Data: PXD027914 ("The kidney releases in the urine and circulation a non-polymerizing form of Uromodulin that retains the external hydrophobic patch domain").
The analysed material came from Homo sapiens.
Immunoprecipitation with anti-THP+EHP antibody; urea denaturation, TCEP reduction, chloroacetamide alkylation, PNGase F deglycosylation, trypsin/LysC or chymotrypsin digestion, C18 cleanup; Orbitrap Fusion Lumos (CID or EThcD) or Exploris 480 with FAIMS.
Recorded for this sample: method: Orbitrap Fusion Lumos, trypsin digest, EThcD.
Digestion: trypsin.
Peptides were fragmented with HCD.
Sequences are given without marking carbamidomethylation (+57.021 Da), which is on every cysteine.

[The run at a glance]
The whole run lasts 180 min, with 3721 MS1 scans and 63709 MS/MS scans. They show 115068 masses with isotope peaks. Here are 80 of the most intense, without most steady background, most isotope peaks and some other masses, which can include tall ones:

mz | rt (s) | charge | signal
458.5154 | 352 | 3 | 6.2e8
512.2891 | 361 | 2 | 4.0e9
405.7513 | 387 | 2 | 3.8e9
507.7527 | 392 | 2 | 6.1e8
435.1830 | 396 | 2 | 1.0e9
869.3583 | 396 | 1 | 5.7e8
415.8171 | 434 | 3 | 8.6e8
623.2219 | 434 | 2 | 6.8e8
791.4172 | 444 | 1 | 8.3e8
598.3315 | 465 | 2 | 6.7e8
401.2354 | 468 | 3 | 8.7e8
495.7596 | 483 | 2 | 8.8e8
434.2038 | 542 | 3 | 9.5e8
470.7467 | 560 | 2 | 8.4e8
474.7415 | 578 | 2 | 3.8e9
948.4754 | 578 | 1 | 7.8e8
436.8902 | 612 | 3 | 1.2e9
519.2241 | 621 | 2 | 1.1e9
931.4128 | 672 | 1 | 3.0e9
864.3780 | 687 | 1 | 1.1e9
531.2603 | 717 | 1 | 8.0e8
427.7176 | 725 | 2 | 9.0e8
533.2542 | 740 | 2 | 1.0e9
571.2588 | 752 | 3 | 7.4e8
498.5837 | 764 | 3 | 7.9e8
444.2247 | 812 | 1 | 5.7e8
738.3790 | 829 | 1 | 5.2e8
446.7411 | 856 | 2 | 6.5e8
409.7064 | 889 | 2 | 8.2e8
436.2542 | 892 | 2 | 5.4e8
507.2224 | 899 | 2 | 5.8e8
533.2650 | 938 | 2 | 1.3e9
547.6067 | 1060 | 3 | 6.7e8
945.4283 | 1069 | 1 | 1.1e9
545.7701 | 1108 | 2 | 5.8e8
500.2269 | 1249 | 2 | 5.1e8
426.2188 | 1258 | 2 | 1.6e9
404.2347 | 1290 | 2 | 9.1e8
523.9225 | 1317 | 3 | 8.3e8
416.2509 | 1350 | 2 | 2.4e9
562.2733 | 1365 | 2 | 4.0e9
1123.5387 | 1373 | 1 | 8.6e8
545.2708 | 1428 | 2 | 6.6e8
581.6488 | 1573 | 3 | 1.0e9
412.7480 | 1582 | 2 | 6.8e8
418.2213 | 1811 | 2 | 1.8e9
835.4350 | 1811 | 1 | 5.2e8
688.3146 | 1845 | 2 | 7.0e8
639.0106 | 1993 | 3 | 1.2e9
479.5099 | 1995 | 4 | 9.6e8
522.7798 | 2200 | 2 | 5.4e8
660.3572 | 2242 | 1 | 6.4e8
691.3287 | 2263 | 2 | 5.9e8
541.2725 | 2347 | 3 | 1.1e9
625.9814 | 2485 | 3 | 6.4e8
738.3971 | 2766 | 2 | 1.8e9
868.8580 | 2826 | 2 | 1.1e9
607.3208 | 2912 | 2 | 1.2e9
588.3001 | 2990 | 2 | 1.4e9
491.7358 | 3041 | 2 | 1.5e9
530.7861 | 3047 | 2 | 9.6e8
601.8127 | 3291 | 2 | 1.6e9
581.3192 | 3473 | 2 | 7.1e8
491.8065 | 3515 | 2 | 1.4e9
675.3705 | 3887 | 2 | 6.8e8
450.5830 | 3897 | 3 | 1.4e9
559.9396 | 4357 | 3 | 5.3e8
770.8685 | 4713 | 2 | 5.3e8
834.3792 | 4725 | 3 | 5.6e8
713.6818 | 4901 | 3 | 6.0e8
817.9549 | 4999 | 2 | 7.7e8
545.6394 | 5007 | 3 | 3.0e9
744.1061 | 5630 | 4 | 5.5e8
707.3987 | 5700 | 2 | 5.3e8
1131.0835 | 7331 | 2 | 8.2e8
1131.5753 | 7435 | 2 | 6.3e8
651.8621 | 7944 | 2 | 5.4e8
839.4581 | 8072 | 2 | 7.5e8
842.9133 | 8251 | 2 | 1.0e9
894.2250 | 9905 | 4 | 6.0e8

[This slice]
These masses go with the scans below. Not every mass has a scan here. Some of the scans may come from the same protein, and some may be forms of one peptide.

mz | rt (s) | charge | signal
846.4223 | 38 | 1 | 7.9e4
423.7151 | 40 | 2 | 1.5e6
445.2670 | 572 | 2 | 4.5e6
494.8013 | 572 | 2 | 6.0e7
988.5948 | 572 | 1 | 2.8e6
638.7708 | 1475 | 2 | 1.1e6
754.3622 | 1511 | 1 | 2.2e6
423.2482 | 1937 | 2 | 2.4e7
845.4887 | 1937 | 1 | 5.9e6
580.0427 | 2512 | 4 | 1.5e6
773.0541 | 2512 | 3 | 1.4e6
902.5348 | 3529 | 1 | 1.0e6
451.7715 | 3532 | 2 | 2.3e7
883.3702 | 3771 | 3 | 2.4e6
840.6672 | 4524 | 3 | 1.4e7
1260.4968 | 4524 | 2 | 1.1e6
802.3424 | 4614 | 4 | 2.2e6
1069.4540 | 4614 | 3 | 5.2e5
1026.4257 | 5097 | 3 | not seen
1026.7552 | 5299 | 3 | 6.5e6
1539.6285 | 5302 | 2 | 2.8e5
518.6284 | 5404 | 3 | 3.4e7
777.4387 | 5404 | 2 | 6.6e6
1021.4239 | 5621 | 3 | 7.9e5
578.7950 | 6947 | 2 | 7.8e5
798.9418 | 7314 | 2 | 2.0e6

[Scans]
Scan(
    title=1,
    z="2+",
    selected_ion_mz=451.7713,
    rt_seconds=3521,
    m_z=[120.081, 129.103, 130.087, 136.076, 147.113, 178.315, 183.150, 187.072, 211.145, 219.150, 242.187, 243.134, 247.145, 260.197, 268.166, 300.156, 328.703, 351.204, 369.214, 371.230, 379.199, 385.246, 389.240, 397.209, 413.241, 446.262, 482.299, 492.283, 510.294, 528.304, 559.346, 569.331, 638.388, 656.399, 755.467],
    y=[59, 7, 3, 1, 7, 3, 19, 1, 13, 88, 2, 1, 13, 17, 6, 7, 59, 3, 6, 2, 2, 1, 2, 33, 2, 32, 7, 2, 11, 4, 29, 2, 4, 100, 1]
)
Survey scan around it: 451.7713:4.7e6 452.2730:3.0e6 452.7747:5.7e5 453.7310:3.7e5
Marked peaks: 147.113: y1 +K, 260.197: y2 +L, 389.240: y3 +E, 446.262: y4 +G, 559.346: y5 +L, 656.399: y6 +P, 328.703: y6^2, 755.467: y7 +V, 247.145: b2 +FV, 129.103: y1-H2O, 130.087: y1-NH3, 242.187: y2-H2O, 371.230: y3-H2O, 638.388: y6-H2O, 219.150: a2, 183.150: int. PL-CO, 187.072: int. GE, 211.145: int. PL, 243.134: int. EL, 268.166: int. PLG, 300.156: int. LGE, 397.209: int. PLGE, 413.241: int. LGEL, 510.294: int. PLGEL, 120.081: F immonium
Top candidate: FVPLGELK (prob. 99%)

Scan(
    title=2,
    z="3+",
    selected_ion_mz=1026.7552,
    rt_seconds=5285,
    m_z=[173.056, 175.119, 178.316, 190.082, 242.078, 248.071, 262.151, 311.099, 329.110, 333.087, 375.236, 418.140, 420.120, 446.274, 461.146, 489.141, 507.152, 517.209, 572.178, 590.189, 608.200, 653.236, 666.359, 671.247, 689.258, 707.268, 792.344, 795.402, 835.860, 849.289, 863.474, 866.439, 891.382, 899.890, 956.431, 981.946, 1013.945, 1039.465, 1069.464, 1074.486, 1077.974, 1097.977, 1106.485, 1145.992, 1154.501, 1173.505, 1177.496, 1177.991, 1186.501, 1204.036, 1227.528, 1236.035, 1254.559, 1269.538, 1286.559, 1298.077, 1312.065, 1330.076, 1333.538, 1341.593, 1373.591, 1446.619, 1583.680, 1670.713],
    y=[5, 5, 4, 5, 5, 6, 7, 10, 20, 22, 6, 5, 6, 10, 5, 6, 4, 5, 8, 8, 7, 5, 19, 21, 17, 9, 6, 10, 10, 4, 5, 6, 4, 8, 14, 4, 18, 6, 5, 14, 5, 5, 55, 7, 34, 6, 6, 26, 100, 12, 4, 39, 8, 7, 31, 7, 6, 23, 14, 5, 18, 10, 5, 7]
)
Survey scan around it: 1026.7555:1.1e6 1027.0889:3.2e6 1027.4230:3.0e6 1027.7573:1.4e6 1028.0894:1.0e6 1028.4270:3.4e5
Marked peaks: 175.119: y1 +R, 262.151: y2 +S, 375.236: y3 +L, 446.274: y4 +A, 666.359: y6 +GY, 795.402: y7 +E, 866.439: y8 +A, 1173.505: y10 +M(ox)C, 1333.538: y11 +C, 1446.619: y12 +L, 1583.680: y13 +H, 792.344: y13^2, 1670.713: y14 +S, 835.860: y14^2, 899.890: y15^2 +Q, 956.431: y16^2 +L, 1013.945: y17^2 +D, 1077.974: y18^2 +Q, 1106.485: y19^2 +G, 1186.501: y20^2 +C, 1236.035: y21^2 +V, 1286.559: y22^2 +T, 1330.076: y23^2 +S, 1373.591: y24^2 +S, 173.056: b2 +GN(deam), 333.087: b3 +C, 420.120: b4 +S, 507.152: b5 +S, 608.200: b6 +T, 707.268: b7 +V, 1269.538: y11-CH4SO, 891.382: y15-NH3^2, 981.946: y17-CH4SO^2, 1069.464: y18-NH3^2, 1074.486: y19-CH4SO^2, 1097.977: y19-NH3^2, 1154.501: y20-CH4SO^2, 1177.496: y20-H2O^2, 1177.991: y20-NH3^2, 1204.036: y21-CH4SO^2, 1227.528: y21-NH3^2, 1254.559: y22-CH4SO^2, 1298.077: y23-CH4SO^2, 1341.593: y24-CH4SO^2, 489.141: b5-H2O, 590.189: b6-H2O, 689.258: b7-H2O, 849.289: b8-H2O, 248.071: int. CS, 418.140: int. CAEG, 461.146: int. CGQD
Top candidate: GN(deam)CSSTVCGQDLQSHLCM(ox)CAEGYALSR (prob. 95%)

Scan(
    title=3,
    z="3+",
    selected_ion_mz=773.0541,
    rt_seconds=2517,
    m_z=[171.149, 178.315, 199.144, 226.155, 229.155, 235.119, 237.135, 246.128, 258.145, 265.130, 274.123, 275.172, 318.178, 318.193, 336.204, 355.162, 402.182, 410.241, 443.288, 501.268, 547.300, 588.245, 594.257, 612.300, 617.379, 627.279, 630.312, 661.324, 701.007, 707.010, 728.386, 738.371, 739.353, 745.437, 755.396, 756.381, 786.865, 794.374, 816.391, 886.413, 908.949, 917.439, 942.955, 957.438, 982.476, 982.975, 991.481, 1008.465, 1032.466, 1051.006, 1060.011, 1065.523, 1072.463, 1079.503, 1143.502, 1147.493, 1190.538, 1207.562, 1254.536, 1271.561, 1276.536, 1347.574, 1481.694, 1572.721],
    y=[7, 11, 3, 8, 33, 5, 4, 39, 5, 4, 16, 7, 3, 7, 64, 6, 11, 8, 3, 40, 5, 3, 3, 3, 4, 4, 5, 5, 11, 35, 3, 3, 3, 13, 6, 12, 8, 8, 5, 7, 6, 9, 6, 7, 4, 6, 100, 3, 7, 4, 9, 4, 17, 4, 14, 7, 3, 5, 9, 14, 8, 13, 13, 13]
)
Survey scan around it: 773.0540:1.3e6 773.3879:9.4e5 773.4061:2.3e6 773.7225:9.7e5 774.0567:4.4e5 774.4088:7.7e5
Marked peaks: 275.172: y2 +QK, 501.268: y4 +PE, 630.312: y5 +E, 816.391: y6 +W, 917.439: y7 +T, 1032.466: y8 +D, 1147.493: y9 +D, 1276.536: y10 +E, 1347.574: y11 +A, 1572.721: y13 +PK, 786.865: y13^2, 886.413: y15^2 +AQ, 942.955: y16^2 +L, 991.481: y17^2 +P, 661.324: y17^3, 1060.011: y18^2 +H, 707.010: y18^3, 199.144: b2 +VV, 336.204: b3 +H, 617.379: b6 +PLA, 745.437: b7 +Q, 908.949: b16^2, 258.145: y2-NH3, 612.300: y5-H2O, 982.476: y17-H2O^2, 982.975: y17-NH3^2, 1051.006: y18-H2O^2, 318.193: b3-H2O, 171.149: a2, 226.155: int. PK, 235.119: int. HP, 237.135: int. VH, 355.162: int. PEQ, 410.241: int. PLAQ
Top candidate: VVHPLAQPKAEDDTWEPEQK (prob. 99%)

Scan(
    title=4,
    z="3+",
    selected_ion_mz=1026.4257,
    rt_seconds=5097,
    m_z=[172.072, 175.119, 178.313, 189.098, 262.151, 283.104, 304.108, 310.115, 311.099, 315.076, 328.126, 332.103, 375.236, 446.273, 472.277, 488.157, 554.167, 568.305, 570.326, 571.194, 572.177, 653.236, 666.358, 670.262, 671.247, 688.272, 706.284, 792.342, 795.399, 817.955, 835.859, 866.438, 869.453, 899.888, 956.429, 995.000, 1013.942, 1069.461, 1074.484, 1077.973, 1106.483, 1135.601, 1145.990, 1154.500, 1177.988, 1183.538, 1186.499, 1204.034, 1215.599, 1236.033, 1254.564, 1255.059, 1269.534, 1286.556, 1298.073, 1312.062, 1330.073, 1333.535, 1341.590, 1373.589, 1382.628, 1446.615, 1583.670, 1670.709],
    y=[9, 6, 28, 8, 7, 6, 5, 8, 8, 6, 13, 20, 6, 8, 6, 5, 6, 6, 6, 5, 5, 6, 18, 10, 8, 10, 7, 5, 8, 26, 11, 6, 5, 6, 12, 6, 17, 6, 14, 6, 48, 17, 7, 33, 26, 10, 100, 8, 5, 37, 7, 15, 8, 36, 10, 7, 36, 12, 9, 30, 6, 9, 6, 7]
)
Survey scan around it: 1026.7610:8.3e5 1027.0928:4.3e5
Relative to scan 2, this peptide measures about 0.99 Da lighter. Shared peaks include scan 2's y17^2, y18^2, y19^2, y20^2, y21^2, y22^2, y23^2 and y24^2. Shifted by that mass: scan 2's b2 to 172.072, b3 to 332.103, b7 to 706.284.
Marked peaks: 175.119: y1 +R, 262.151: y2 +S, 375.236: y3 +L, 446.273: y4 +A, 666.358: y6 +GY, 795.399: y7 +E, 866.438: y8 +A, 1333.535: y11 +CM(ox)C, 1446.615: y12 +L, 1583.670: y13 +H, 792.342: y13^2, 1670.709: y14 +S, 835.859: y14^2, 899.888: y15^2 +Q, 956.429: y16^2 +L, 1013.942: y17^2 +D, 1077.973: y18^2 +Q, 1106.483: y19^2 +G, 1186.499: y20^2 +C, 1236.033: y21^2 +V, 1286.556: y22^2 +T, 1330.073: y23^2 +S, 1373.589: y24^2 +S, 172.072: b2 +GN, 332.103: b3 +C, 706.284: b7, 1269.534: y11-CH4SO, 1382.628: y12-CH4SO, 1069.461: y18-NH3^2, 1074.484: y19-CH4SO^2, 1154.500: y20-CH4SO^2, 1177.988: y20-NH3^2, 1204.034: y21-CH4SO^2, 1254.564: y22-CH4SO^2, 1298.073: y23-CH4SO^2, 1341.590: y24-CH4SO^2, 315.076: b3-NH3, 488.157: b5-H2O, 688.272: b7-H2O, 304.108: a3, 1255.059: y22-CH4SO^2 13C
Top candidate: GNCSSTVCGQDLQSHLCM(ox)CAEGYALSR (prob. 99%)

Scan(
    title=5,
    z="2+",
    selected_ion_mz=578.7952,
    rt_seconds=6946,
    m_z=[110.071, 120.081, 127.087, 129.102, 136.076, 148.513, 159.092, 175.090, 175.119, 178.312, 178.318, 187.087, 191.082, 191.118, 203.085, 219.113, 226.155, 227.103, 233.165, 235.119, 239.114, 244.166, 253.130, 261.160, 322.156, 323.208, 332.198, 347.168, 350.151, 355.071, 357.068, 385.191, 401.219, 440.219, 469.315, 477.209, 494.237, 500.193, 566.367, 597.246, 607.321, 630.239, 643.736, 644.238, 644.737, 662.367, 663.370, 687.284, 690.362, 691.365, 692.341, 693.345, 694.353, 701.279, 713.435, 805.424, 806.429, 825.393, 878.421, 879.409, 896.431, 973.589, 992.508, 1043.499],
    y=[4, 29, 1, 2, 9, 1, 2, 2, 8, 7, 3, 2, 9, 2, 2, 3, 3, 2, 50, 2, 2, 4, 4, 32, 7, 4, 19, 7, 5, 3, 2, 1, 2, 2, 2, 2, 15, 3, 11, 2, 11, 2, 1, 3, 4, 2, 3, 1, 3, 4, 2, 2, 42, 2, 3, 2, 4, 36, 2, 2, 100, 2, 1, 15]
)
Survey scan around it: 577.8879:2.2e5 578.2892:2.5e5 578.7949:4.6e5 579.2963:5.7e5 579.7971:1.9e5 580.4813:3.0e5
Marked peaks: 175.119: y1 +R, 347.168: y3 +GD, 494.237: y4 +F, 607.321: y5 +L, 694.353: y6 +S, 825.393: y7 +M, 896.431: y8 +A, 1043.499: y9 +F, 261.160: b2 +LF, 332.198: b3 +A, 477.209: y4-NH3, 878.421: y8-H2O, 879.409: y8-NH3, 233.165: a2, 175.090: int. AM-CO, 191.118: int. FA-CO, 203.085: int. AM, 219.113: int. FA, 350.151: int. FAM, 120.081: F immonium
Top candidate: LFAMSLFGDR (prob. 99%)

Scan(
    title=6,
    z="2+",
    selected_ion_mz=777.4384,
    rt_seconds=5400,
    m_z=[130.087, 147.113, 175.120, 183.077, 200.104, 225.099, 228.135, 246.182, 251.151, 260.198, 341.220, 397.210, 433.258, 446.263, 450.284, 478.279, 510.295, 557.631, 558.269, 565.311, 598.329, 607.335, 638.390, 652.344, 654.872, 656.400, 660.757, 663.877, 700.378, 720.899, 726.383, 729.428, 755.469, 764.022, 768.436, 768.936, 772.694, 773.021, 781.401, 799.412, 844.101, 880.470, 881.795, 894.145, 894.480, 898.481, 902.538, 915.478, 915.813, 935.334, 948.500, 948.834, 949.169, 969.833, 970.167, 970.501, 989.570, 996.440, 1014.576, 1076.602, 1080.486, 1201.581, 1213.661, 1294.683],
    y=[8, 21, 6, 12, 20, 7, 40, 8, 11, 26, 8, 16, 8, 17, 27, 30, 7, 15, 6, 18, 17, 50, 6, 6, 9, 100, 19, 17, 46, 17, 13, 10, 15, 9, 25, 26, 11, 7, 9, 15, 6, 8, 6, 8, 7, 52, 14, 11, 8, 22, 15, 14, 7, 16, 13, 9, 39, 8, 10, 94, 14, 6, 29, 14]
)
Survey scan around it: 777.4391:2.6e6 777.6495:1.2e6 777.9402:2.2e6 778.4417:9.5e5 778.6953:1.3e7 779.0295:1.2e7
Against scan 1, the neutral mass is about 651.33 Da heavier. Recurring here: that scan's y1, y2, y4, y6 and y7. Moved by the same mass: scan 1's b2 to 898.481 (b8 here).
Marked peaks: 147.113: y1 +K, 260.198: y2 +L, 446.263: y4 +GE, 656.400: y6 +PL, 755.469: y7 +V, 902.538: y8 +F, 989.570: y9 +S, 1076.602: y10 +S, 1213.661: y11 +H, 607.335: y11^2, 663.877: y12^2 +L, 720.899: y13^2 +N, 228.135: b2 +IN, 341.220: b3 +L, 478.279: b4 +H, 565.311: b5 +S, 652.344: b6 +S, 799.412: b7 +F, 898.481: b8 +V, 1294.683: b12, 130.087: y1-NH3, 638.390: y6-H2O, 598.329: y11-H2O^2, 654.872: y12-H2O^2, 781.401: b7-H2O, 880.470: b8-H2O, 450.284: a4, 768.436: precursor-H2O^2, 225.099: int. HS, 251.151: int. LH, 397.210: int. PLGE, 510.295: int. PLGEL, 768.936: precursor-H2O^2 13C
Top candidate: INLHSSFVPLGELK (prob. 99%)

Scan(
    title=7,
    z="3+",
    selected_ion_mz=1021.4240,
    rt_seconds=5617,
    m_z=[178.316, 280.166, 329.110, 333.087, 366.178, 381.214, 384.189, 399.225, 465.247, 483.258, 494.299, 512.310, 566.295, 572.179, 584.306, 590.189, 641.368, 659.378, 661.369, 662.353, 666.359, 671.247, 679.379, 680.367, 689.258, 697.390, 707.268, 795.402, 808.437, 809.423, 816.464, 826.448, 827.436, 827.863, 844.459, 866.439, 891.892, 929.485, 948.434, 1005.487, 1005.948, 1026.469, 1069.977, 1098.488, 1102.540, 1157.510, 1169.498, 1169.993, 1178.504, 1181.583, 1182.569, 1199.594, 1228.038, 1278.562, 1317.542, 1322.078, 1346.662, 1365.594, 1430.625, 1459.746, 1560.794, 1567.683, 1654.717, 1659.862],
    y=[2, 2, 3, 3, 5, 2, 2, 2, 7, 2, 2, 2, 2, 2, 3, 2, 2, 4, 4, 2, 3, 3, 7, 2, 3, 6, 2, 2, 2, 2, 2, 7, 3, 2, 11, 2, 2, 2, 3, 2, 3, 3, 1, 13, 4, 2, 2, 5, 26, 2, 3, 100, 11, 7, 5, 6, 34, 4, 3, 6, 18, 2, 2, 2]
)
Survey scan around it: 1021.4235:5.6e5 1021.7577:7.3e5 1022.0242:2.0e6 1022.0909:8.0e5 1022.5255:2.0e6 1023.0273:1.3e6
Compared with scan 2, the neutral mass is about 15.99 Da lighter. Shared peaks include scan 2's b3, b7, y6, y7 and y8. Shifted by that mass: scan 2's y10 to 1157.510, y11 to 1317.542, y12 to 1430.625, y13 to 1567.683, y14 to 1654.717.
Marked peaks: 666.359: y6, 795.402: y7 +E, 866.439: y8 +A, 1026.469: y9 +C, 1157.510: y10 +M, 1317.542: y11 +C, 1430.625: y12 +L, 1567.683: y13 +H, 1654.717: y14 +S, 827.863: y14^2, 891.892: y15^2 +Q, 948.434: y16^2 +L, 1005.948: y17^2 +D, 1069.977: y18^2 +Q, 1098.488: y19^2 +G, 1178.504: y20^2 +C, 1228.038: y21^2 +V, 1278.562: y22^2 +T, 1322.078: y23^2 +S, 1365.594: y24^2 +S, 333.087: b3 +GN(deam)C, 707.268: b7, 1169.498: y20-H2O^2, 1169.993: y20-NH3^2, 590.189: b6-H2O, 689.258: b7-H2O
Top candidate: GN(deam)CSSTVCGQDLQSHLCMCAEGYALSR (prob. 95%)

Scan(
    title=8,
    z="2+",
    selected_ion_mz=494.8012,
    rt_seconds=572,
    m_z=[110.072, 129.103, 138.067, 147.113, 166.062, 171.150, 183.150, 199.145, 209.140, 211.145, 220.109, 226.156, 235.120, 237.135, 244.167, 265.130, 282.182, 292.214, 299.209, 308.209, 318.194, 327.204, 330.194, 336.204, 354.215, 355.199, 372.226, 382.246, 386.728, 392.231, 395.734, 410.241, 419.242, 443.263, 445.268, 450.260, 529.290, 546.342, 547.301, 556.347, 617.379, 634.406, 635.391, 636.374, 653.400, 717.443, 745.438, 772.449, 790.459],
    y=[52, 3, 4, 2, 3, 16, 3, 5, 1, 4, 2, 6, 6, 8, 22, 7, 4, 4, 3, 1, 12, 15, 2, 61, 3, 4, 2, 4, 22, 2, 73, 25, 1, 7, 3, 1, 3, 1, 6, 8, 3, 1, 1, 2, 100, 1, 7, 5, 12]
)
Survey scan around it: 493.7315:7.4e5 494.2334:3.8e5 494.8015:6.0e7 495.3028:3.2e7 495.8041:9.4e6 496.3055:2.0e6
Relative to scan 3, this peptide measures about 1328.55 Da lighter. The peaks in common include scan 3's b2, b3, b6 and b7. Shifted by that mass, divided by the ion's charge: that scan's y13 to 244.167 (y2 here), y17^2 to 327.204 (y6^2 here), y18^2 to 395.734 (y7^2 here).
Marked peaks: 147.113: y1 +K, 244.167: y2 +P, 372.226: y3 +Q, 443.263: y4 +A, 556.347: y5 +L, 653.400: y6 +P, 327.204: y6^2, 790.459: y7 +H, 395.734: y7^2, 445.268: y8^2 +V, 199.145: b2 +VV, 336.204: b3 +H, 546.342: b5 +PL, 617.379: b6 +A, 745.438: b7 +Q, 129.103: y1-H2O, 226.156: y2-H2O, 354.215: y3-H2O, 355.199: y3-NH3, 636.374: y6-NH3, 318.194: b3-H2O, 171.150: a2, 308.209: a3, 717.443: a7, 183.150: int. PL-CO, 209.140: int. VH-CO, 211.145: int. PL, 235.120: int. HP, 237.135: int. VH, 282.182: int. PLA, 410.241: int. PLAQ, 419.242: int. HPLA, 110.072: H immonium
Top candidate: VVHPLAQPK (prob. 99%)

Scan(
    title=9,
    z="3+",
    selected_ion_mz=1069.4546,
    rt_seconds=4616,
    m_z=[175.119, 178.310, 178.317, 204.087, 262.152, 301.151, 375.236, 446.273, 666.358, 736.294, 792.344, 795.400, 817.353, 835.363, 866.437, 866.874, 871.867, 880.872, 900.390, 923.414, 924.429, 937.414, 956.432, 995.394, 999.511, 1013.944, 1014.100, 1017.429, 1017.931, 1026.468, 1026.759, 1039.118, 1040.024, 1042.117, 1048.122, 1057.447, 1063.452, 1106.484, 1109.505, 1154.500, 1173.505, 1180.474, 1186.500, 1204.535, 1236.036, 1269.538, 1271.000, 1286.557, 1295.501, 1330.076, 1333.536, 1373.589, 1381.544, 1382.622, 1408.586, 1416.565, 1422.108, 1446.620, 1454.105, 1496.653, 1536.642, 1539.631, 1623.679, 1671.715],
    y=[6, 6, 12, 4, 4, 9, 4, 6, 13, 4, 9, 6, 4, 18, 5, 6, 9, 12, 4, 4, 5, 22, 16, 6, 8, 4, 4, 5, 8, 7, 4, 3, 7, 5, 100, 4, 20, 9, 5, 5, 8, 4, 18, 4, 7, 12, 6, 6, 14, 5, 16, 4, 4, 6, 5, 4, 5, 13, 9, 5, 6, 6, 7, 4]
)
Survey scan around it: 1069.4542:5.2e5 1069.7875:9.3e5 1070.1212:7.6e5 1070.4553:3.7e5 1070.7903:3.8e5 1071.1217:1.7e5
Relative to scan 2, the neutral mass is about 128.10 Da heavier. Shared peaks include that scan's y16^2, y17^2, y19^2, y20^2, y21^2, y22^2, y23^2 and y24^2. Shifted by that mass: that scan's b2 to 301.151 (b3 here), b6 to 736.294 (b7 here), b7 to 835.363 (b8 here).
Marked peaks: 175.119: y1 +R, 262.152: y2 +S, 375.236: y3 +L, 446.273: y4 +A, 666.358: y6 +GY, 795.400: y7 +E, 866.437: y8 +A, 1026.468: y9 +C, 1173.505: y10 +M(ox), 1333.536: y11 +C, 1446.620: y12 +L, 792.344: y13^2 +H, 956.432: y16^2 +LQS, 1013.944: y17^2 +D, 1106.484: y19^2 +GQ, 1186.500: y20^2 +C, 1236.036: y21^2 +V, 1286.557: y22^2 +T, 1330.076: y23^2 +S, 1373.589: y24^2 +S, 1539.631: y27^2 +GN(deam)C, 1026.759: y27^3, 301.151: b3 +KGN(deam), 736.294: b7, 835.363: b8 +V, 995.394: b9 +C, 1180.474: b11 +GQ, 1295.501: b12 +D, 1408.586: b13 +L, 1536.642: b14 +Q, 1623.679: b15 +S, 880.872: b16^2 +H, 937.414: b17^2 +L, 1017.429: b18^2 +C, 1271.000: b22^2, 1416.565: b25^2 +GYA, 1109.505: y10-CH4SO, 1269.538: y11-CH4SO, 1382.622: y12-CH4SO, 924.429: y16-CH4SO^2, 1154.500: y20-CH4SO^2, 817.353: b8-H2O, 871.867: b16-H2O^2, 1048.122: precursor-CH4SO^3, 1063.452: precursor-H2O^3, 1017.931: b18^2 13C
Top candidate: KGN(deam)CSSTVCGQDLQSHLCM(ox)CAEGYALSR (prob. 98%)

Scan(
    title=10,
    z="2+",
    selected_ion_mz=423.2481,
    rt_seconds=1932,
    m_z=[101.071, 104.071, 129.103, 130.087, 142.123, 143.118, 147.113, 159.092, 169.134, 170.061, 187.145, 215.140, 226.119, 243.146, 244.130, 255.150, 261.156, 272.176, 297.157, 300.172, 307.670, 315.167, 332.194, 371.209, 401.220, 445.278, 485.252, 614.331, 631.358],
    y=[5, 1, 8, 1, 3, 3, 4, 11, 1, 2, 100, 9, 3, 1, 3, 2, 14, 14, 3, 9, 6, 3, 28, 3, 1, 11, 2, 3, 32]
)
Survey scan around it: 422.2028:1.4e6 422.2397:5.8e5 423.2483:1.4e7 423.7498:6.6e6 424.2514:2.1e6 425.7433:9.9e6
Marked peaks: 147.113: y1 +K, 261.156: y2 +N, 332.194: y3 +A, 445.278: y4 +I, 631.358: y5 +W, 215.140: b2 +TI, 401.220: b3 +W, 129.103: y1-H2O, 130.087: y1-NH3, 243.146: y2-H2O, 244.130: y2-NH3, 315.167: y3-NH3, 614.331: y5-NH3, 307.670: y5-NH3^2, 187.145: a2, 272.176: int. IW-CO, 300.172: int. IW, 371.209: int. WIA, 485.252: int. WIAN, 159.092: W immonium
Top candidate: TIWIANK (prob. 99%)

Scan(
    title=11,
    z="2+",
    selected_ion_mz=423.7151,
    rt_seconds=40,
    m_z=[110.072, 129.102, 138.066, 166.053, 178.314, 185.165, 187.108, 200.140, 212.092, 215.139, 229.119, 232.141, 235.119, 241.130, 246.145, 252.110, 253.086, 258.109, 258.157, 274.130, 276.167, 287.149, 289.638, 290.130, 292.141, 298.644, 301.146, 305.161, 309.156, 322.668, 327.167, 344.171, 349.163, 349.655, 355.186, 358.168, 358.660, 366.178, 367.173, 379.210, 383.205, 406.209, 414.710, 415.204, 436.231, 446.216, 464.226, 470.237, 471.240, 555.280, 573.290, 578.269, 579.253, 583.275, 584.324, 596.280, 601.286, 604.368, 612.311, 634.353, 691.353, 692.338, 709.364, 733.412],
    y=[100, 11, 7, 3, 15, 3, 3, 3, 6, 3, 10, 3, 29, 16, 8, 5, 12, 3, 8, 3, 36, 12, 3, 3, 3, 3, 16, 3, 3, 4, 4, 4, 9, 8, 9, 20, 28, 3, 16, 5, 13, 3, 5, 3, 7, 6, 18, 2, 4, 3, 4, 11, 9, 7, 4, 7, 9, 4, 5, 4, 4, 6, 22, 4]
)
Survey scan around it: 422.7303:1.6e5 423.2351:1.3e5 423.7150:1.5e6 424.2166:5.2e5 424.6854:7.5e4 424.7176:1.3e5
Marked peaks: 246.145: y2 +NL, 383.205: y3 +H, 612.311: y5 +TQ, 709.364: y6 +P, 355.186: y6^2, 235.119: b2 +HP, 464.226: b4 +TQ, 601.286: b5 +H, 301.146: b5^2, 358.168: b6^2 +N, 229.119: y2-NH3, 366.178: y3-NH3, 691.353: y6-H2O, 692.338: y6-NH3, 446.216: b4-H2O, 583.275: b5-H2O, 292.141: b5-H2O^2, 349.163: b6-H2O^2, 349.655: b6-NH3^2, 436.231: a4, 573.290: a5, 414.710: precursor-H2O^2, 415.204: precursor-NH3^2, 252.110: int. HN, 309.156: int. PTQ-H2O, 327.167: int. PTQ, 367.173: int. TQH, 578.269: int. PTQHN, 110.072: H immonium
Top candidate: HPTQHNL (prob. 95%)

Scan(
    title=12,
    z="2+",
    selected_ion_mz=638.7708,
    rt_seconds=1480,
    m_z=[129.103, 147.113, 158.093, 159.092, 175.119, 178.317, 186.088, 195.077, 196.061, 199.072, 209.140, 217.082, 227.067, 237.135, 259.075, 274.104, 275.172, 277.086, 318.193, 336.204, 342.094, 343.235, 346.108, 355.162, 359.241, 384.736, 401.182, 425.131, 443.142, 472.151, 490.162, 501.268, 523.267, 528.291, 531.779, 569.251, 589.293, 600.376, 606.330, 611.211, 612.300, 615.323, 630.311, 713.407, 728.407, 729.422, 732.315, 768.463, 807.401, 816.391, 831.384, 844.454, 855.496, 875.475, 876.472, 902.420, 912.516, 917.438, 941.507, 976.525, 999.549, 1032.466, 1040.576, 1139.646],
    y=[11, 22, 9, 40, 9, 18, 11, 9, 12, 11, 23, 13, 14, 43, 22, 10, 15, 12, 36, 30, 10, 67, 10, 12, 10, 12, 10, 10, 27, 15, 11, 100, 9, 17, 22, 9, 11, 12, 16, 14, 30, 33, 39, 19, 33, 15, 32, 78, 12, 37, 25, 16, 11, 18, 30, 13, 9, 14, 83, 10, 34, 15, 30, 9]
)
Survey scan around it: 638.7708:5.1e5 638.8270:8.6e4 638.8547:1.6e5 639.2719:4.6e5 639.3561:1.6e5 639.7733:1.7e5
Against scan 3, the neutral mass is about 1040.61 Da lighter. The peaks in common include scan 3's y2, y4, y5, y6, y7 and y8.
Marked peaks: 147.113: y1 +K, 275.172: y2 +Q, 501.268: y4 +PE, 630.311: y5 +E, 816.391: y6 +W, 917.438: y7 +T, 1032.466: y8 +D, 129.103: y1-H2O, 612.300: y5-H2O, 227.067: b2-H2O, 342.094: b3-H2O, 443.142: b4-H2O, 217.082: a2, 355.162: int. PEQ, 159.092: W immonium
Top candidate: EDDTWEPEQK (prob. 99%)

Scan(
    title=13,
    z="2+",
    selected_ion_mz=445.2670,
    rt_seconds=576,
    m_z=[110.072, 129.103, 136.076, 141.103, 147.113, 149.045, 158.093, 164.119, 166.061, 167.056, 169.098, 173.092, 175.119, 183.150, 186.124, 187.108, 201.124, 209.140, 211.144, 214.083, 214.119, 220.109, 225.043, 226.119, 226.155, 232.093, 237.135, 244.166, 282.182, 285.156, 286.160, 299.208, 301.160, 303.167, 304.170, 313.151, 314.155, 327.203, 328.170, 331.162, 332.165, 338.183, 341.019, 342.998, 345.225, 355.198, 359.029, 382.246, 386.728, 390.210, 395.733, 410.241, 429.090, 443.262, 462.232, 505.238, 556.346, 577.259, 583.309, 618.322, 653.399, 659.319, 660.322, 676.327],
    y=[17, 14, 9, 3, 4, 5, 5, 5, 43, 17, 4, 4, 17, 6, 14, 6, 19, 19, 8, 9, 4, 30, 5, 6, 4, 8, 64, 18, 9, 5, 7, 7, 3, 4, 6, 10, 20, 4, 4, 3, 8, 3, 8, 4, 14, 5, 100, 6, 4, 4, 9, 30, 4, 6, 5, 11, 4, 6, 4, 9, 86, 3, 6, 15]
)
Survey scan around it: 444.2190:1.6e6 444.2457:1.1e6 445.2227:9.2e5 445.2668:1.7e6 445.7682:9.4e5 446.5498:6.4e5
Relative to scan 8, this peptide measures about 99.07 Da lighter. The two peak together, so the shorter may have broken off the longer in the ion source. Recurring here: that scan's y1, y2, y4, y5, y6, y6^2 and y7^2. Shifted by that mass: that scan's b3 to 237.135 (b2 here).
Marked peaks: 147.113: y1 +K, 244.166: y2 +P, 443.262: y4 +AQ, 556.346: y5 +L, 653.399: y6 +P, 327.203: y6^2, 395.733: y7^2 +H, 237.135: b2 +VH, 129.103: y1-H2O, 226.155: y2-H2O, 355.198: y3-NH3, 209.140: a2, 282.182: int. PLA, 410.241: int. PLAQ, 110.072: H immonium
Top candidate: VHPLAQPK (prob. 99%)

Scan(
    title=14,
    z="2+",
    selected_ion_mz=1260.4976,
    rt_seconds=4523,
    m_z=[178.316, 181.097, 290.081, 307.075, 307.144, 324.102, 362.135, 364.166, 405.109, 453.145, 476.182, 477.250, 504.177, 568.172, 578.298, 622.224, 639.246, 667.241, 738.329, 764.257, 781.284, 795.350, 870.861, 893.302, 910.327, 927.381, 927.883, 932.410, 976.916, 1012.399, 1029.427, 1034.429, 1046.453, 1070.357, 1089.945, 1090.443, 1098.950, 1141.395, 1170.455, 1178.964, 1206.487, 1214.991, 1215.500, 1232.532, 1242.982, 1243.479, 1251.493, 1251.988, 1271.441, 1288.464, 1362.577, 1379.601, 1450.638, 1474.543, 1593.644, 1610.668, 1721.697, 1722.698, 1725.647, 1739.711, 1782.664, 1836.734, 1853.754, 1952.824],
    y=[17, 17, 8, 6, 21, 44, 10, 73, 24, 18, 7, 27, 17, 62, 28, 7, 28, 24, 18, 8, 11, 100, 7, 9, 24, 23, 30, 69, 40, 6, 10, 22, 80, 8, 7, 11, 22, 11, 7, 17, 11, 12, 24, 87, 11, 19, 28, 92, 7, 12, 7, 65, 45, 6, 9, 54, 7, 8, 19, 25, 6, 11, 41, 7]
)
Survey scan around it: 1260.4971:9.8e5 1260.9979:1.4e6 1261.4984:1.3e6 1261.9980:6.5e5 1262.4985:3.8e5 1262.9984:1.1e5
Marked peaks: 307.144: y2 +CK, 364.166: y3 +G, 477.250: y4 +L, 578.298: y5 +T, 738.329: y6 +C, 795.350: y7 +G, 932.410: y8 +H, 1046.453: y9 +N, 1232.532: y10 +W, 1379.601: y11 +F, 1450.638: y12 +A, 1610.668: y13 +C, 1739.711: y14 +E, 1853.754: y15 +N, 927.381: y15^2, 1952.824: y16 +V, 976.916: y16^2, 1034.429: y17^2 +D, 1098.950: y18^2 +E, 1178.964: y19^2 +C, 324.102: b2 +YC, 453.145: b3 +E, 568.172: b4 +D, 667.241: b5 +V, 781.284: b6 +N, 910.327: b7 +E, 1070.357: b8 +C, 1141.395: b9 +A, 1288.464: b10 +F, 1474.543: b11 +W, 1725.647: b13 +NH, 1782.664: b14 +G, 1029.427: y9-NH3, 1215.500: y10-NH3, 1362.577: y11-NH3, 1593.644: y13-NH3, 1721.697: y14-H2O, 1722.698: y14-NH3, 1836.734: y15-NH3, 1089.945: y18-H2O^2, 1090.443: y18-NH3^2, 1170.455: y19-NH3^2, 764.257: b6-NH3, 893.302: b7-NH3, 1271.441: b10-NH3, 639.246: a5, 1251.493: precursor-H2O^2, 1251.988: precursor-NH3^2, 290.081: int. CE, 405.109: int. CED, 504.177: int. CEDV, 927.883: y15^2 13C
Top candidate: YCEDVNECAFWNHGCTLGCK (prob. 99%)

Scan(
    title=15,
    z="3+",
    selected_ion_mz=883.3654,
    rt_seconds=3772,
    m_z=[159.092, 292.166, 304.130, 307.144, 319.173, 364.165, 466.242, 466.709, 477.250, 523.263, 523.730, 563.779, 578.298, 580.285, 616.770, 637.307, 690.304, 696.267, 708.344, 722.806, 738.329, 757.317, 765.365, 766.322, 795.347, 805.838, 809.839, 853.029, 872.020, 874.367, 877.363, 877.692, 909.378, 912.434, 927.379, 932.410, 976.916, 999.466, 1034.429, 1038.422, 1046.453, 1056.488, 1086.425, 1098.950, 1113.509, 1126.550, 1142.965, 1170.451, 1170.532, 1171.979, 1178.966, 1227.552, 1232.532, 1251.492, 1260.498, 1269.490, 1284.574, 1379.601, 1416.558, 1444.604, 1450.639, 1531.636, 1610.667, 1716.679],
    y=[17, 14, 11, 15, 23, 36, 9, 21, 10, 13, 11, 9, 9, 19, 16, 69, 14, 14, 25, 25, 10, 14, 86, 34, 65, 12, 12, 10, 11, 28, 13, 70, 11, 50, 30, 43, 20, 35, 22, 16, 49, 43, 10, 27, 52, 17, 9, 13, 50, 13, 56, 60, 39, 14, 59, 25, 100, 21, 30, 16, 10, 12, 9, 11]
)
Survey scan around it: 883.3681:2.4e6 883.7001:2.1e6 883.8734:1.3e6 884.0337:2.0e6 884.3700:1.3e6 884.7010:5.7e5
Compared with scan 14, the neutral mass is about 128.09 Da heavier. Recurring here: scan 14's y10, y11, y12, y13, y16^2, y17^2, y18^2 and y19^2. Shifted by that mass: scan 14's b4 to 696.267 (b5 here), b6 to 909.378 (b7 here), b7 to 1038.422 (b8 here), b9 to 1269.490 (b10 here), b10 to 1416.558 (b11 here).
Marked peaks: 307.144: y2 +CK, 364.165: y3 +G, 477.250: y4 +L, 578.298: y5 +T, 738.329: y6 +C, 932.410: y8 +HG, 466.709: y8^2, 1046.453: y9 +N, 523.730: y9^2, 1232.532: y10 +W, 616.770: y10^2, 1379.601: y11 +F, 690.304: y11^2, 1450.639: y12 +A, 1610.667: y13 +C, 805.838: y13^2, 976.916: y16^2 +VNE, 1034.429: y17^2 +D, 1098.950: y18^2 +E, 1178.966: y19^2 +C, 1260.498: y20^2 +Y, 292.166: b2 +KY, 696.267: b5 +CED, 909.378: b7 +VN, 1038.422: b8 +E, 1269.490: b10 +CA, 1416.558: b11 +F, 1716.679: b13 +WN, 927.379: b14^2 +H, 1086.425: b17^2 +GCT, 1142.965: b18^2 +L, 1251.492: b20^2 +GC, 1170.451: y19-NH3^2, 877.363: precursor-H2O^3, 877.692: precursor-NH3^3, 159.092: W immonium
Top candidate: KYCEDVNECAFWNHGCTLGCK (prob. 99%)
Further peaks fit a co-eluting peptide: FSSCGGGGGSFGAGGGFGSR/2 at m/z 883.37, with 319.173: y3, 466.242: y4, 523.263: y5, 580.285: y6, 637.307: y7, 708.344: y8, 765.365: y9, 912.434: y10, 999.466: y11, 1056.488: y12, 1113.509: y13, 1170.532: y14, 1227.552: y15, 1284.574: y16, 1444.604: y17, 1531.636: y18

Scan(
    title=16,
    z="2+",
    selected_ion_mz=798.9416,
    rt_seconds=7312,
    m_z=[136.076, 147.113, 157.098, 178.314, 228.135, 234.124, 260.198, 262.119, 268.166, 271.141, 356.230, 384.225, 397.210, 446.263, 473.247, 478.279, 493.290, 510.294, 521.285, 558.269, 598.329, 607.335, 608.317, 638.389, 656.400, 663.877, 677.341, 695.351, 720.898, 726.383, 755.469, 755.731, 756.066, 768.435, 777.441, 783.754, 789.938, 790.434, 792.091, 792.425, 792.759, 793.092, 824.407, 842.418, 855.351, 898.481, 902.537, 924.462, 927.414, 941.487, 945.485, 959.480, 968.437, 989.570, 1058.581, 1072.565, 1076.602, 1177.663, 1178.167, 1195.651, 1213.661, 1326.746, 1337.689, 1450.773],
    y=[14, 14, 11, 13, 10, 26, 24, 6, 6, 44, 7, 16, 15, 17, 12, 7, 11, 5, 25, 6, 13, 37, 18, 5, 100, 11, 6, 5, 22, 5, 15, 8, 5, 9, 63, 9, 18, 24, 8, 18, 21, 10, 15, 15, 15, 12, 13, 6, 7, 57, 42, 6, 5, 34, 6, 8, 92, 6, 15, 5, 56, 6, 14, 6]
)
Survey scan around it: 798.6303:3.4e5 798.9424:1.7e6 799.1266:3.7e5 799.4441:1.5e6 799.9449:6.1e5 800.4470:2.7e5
Against scan 6, this peptide measures about 43.01 Da heavier. Recurring here: scan 6's y7, y8, y9, y10, y11, y11^2, y12^2 and y13^2. Moved by the same mass: that scan's b2 to 271.141, b3 to 384.225, b4 to 521.285, b5 to 608.317, b6 to 695.351.
Marked peaks: 147.113: y1 +K, 260.198: y2 +L, 446.263: y4 +GE, 656.400: y6 +PL, 755.469: y7 +V, 902.537: y8 +F, 989.570: y9 +S, 1076.602: y10 +S, 1213.661: y11 +H, 607.335: y11^2, 1326.746: y12 +L, 663.877: y12^2, 720.898: y13^2 +N, 157.098: b1 +(carb)-I, 271.141: b2 +N, 384.225: b3 +L, 521.285: b4 +H, 608.317: b5 +S, 695.351: b6 +S, 842.418: b7 +F, 941.487: b8 +V, 1337.689: b12, 1450.773: b13 +L, 638.389: y6-H2O, 1195.651: y11-H2O, 598.329: y11-H2O^2, 677.341: b6-H2O, 824.407: b7-H2O, 924.462: b8-NH3, 356.230: a3, 493.290: a4, 789.938: precursor-H2O^2, 790.434: precursor-NH3^2, 228.135: int. NL, 268.166: int. PLG, 397.210: int. PLGE, 510.294: int. PLGEL
Top candidate: (carb)-INLHSSFVPLGELK (prob. 85%); or anything else (prob. 15%)

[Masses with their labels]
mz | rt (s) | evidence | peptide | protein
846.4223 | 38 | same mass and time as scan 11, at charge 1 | HPTQHNL | EGF
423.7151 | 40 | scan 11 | HPTQHNL | EGF
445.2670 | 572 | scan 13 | VHPLAQPK | EGF
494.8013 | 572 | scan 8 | VVHPLAQPK | EGF
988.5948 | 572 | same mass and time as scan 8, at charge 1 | VVHPLAQPK | EGF
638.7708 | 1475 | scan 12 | EDDTWEPEQK | EGF
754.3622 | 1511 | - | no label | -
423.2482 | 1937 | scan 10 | TIWIANK | EGF
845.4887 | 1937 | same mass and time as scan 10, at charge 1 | TIWIANK | EGF
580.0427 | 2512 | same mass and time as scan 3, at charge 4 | VVHPLAQPKAEDDTWEPEQK | EGF
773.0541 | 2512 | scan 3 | VVHPLAQPKAEDDTWEPEQK | EGF
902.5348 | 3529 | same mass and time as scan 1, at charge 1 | FVPLGELK | EGF
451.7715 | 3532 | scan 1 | FVPLGELK | EGF
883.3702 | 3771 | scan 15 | KYCEDVNECAFWNHGCTLGCK | EGF
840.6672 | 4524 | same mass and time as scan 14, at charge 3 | YCEDVNECAFWNHGCTLGCK | EGF
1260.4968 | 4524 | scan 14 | YCEDVNECAFWNHGCTLGCK | EGF
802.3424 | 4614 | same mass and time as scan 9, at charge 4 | KGN(deam)CSSTVCGQDLQSHLCM(ox)CAEGYALSR | EGF
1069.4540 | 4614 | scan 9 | KGN(deam)CSSTVCGQDLQSHLCM(ox)CAEGYALSR | EGF
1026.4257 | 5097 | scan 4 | GNCSSTVCGQDLQSHLCM(ox)CAEGYALSR | EGF
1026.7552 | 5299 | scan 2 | GN(deam)CSSTVCGQDLQSHLCM(ox)CAEGYALSR | EGF
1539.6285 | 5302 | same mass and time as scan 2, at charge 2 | GN(deam)CSSTVCGQDLQSHLCM(ox)CAEGYALSR | EGF
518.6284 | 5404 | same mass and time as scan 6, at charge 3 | INLHSSFVPLGELK | EGF
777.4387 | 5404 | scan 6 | INLHSSFVPLGELK | EGF
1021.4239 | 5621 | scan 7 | GN(deam)CSSTVCGQDLQSHLCMCAEGYALSR | EGF
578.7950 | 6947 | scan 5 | LFAMSLFGDR | EGF
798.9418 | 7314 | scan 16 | (carb)-INLHSSFVPLGELK | EGF

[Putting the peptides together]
- Scans 1, 2, 3, 4, 5, 6, 7, 8, 9, 10, 11, 12, 13, 14, 15 and 16: 13 peptides of Pro-epidermal growth factor (EGF, P01133). These scans cover residues 243-258, 268-274, 283-316, 322-349 and 352-372 of its 1207 residues.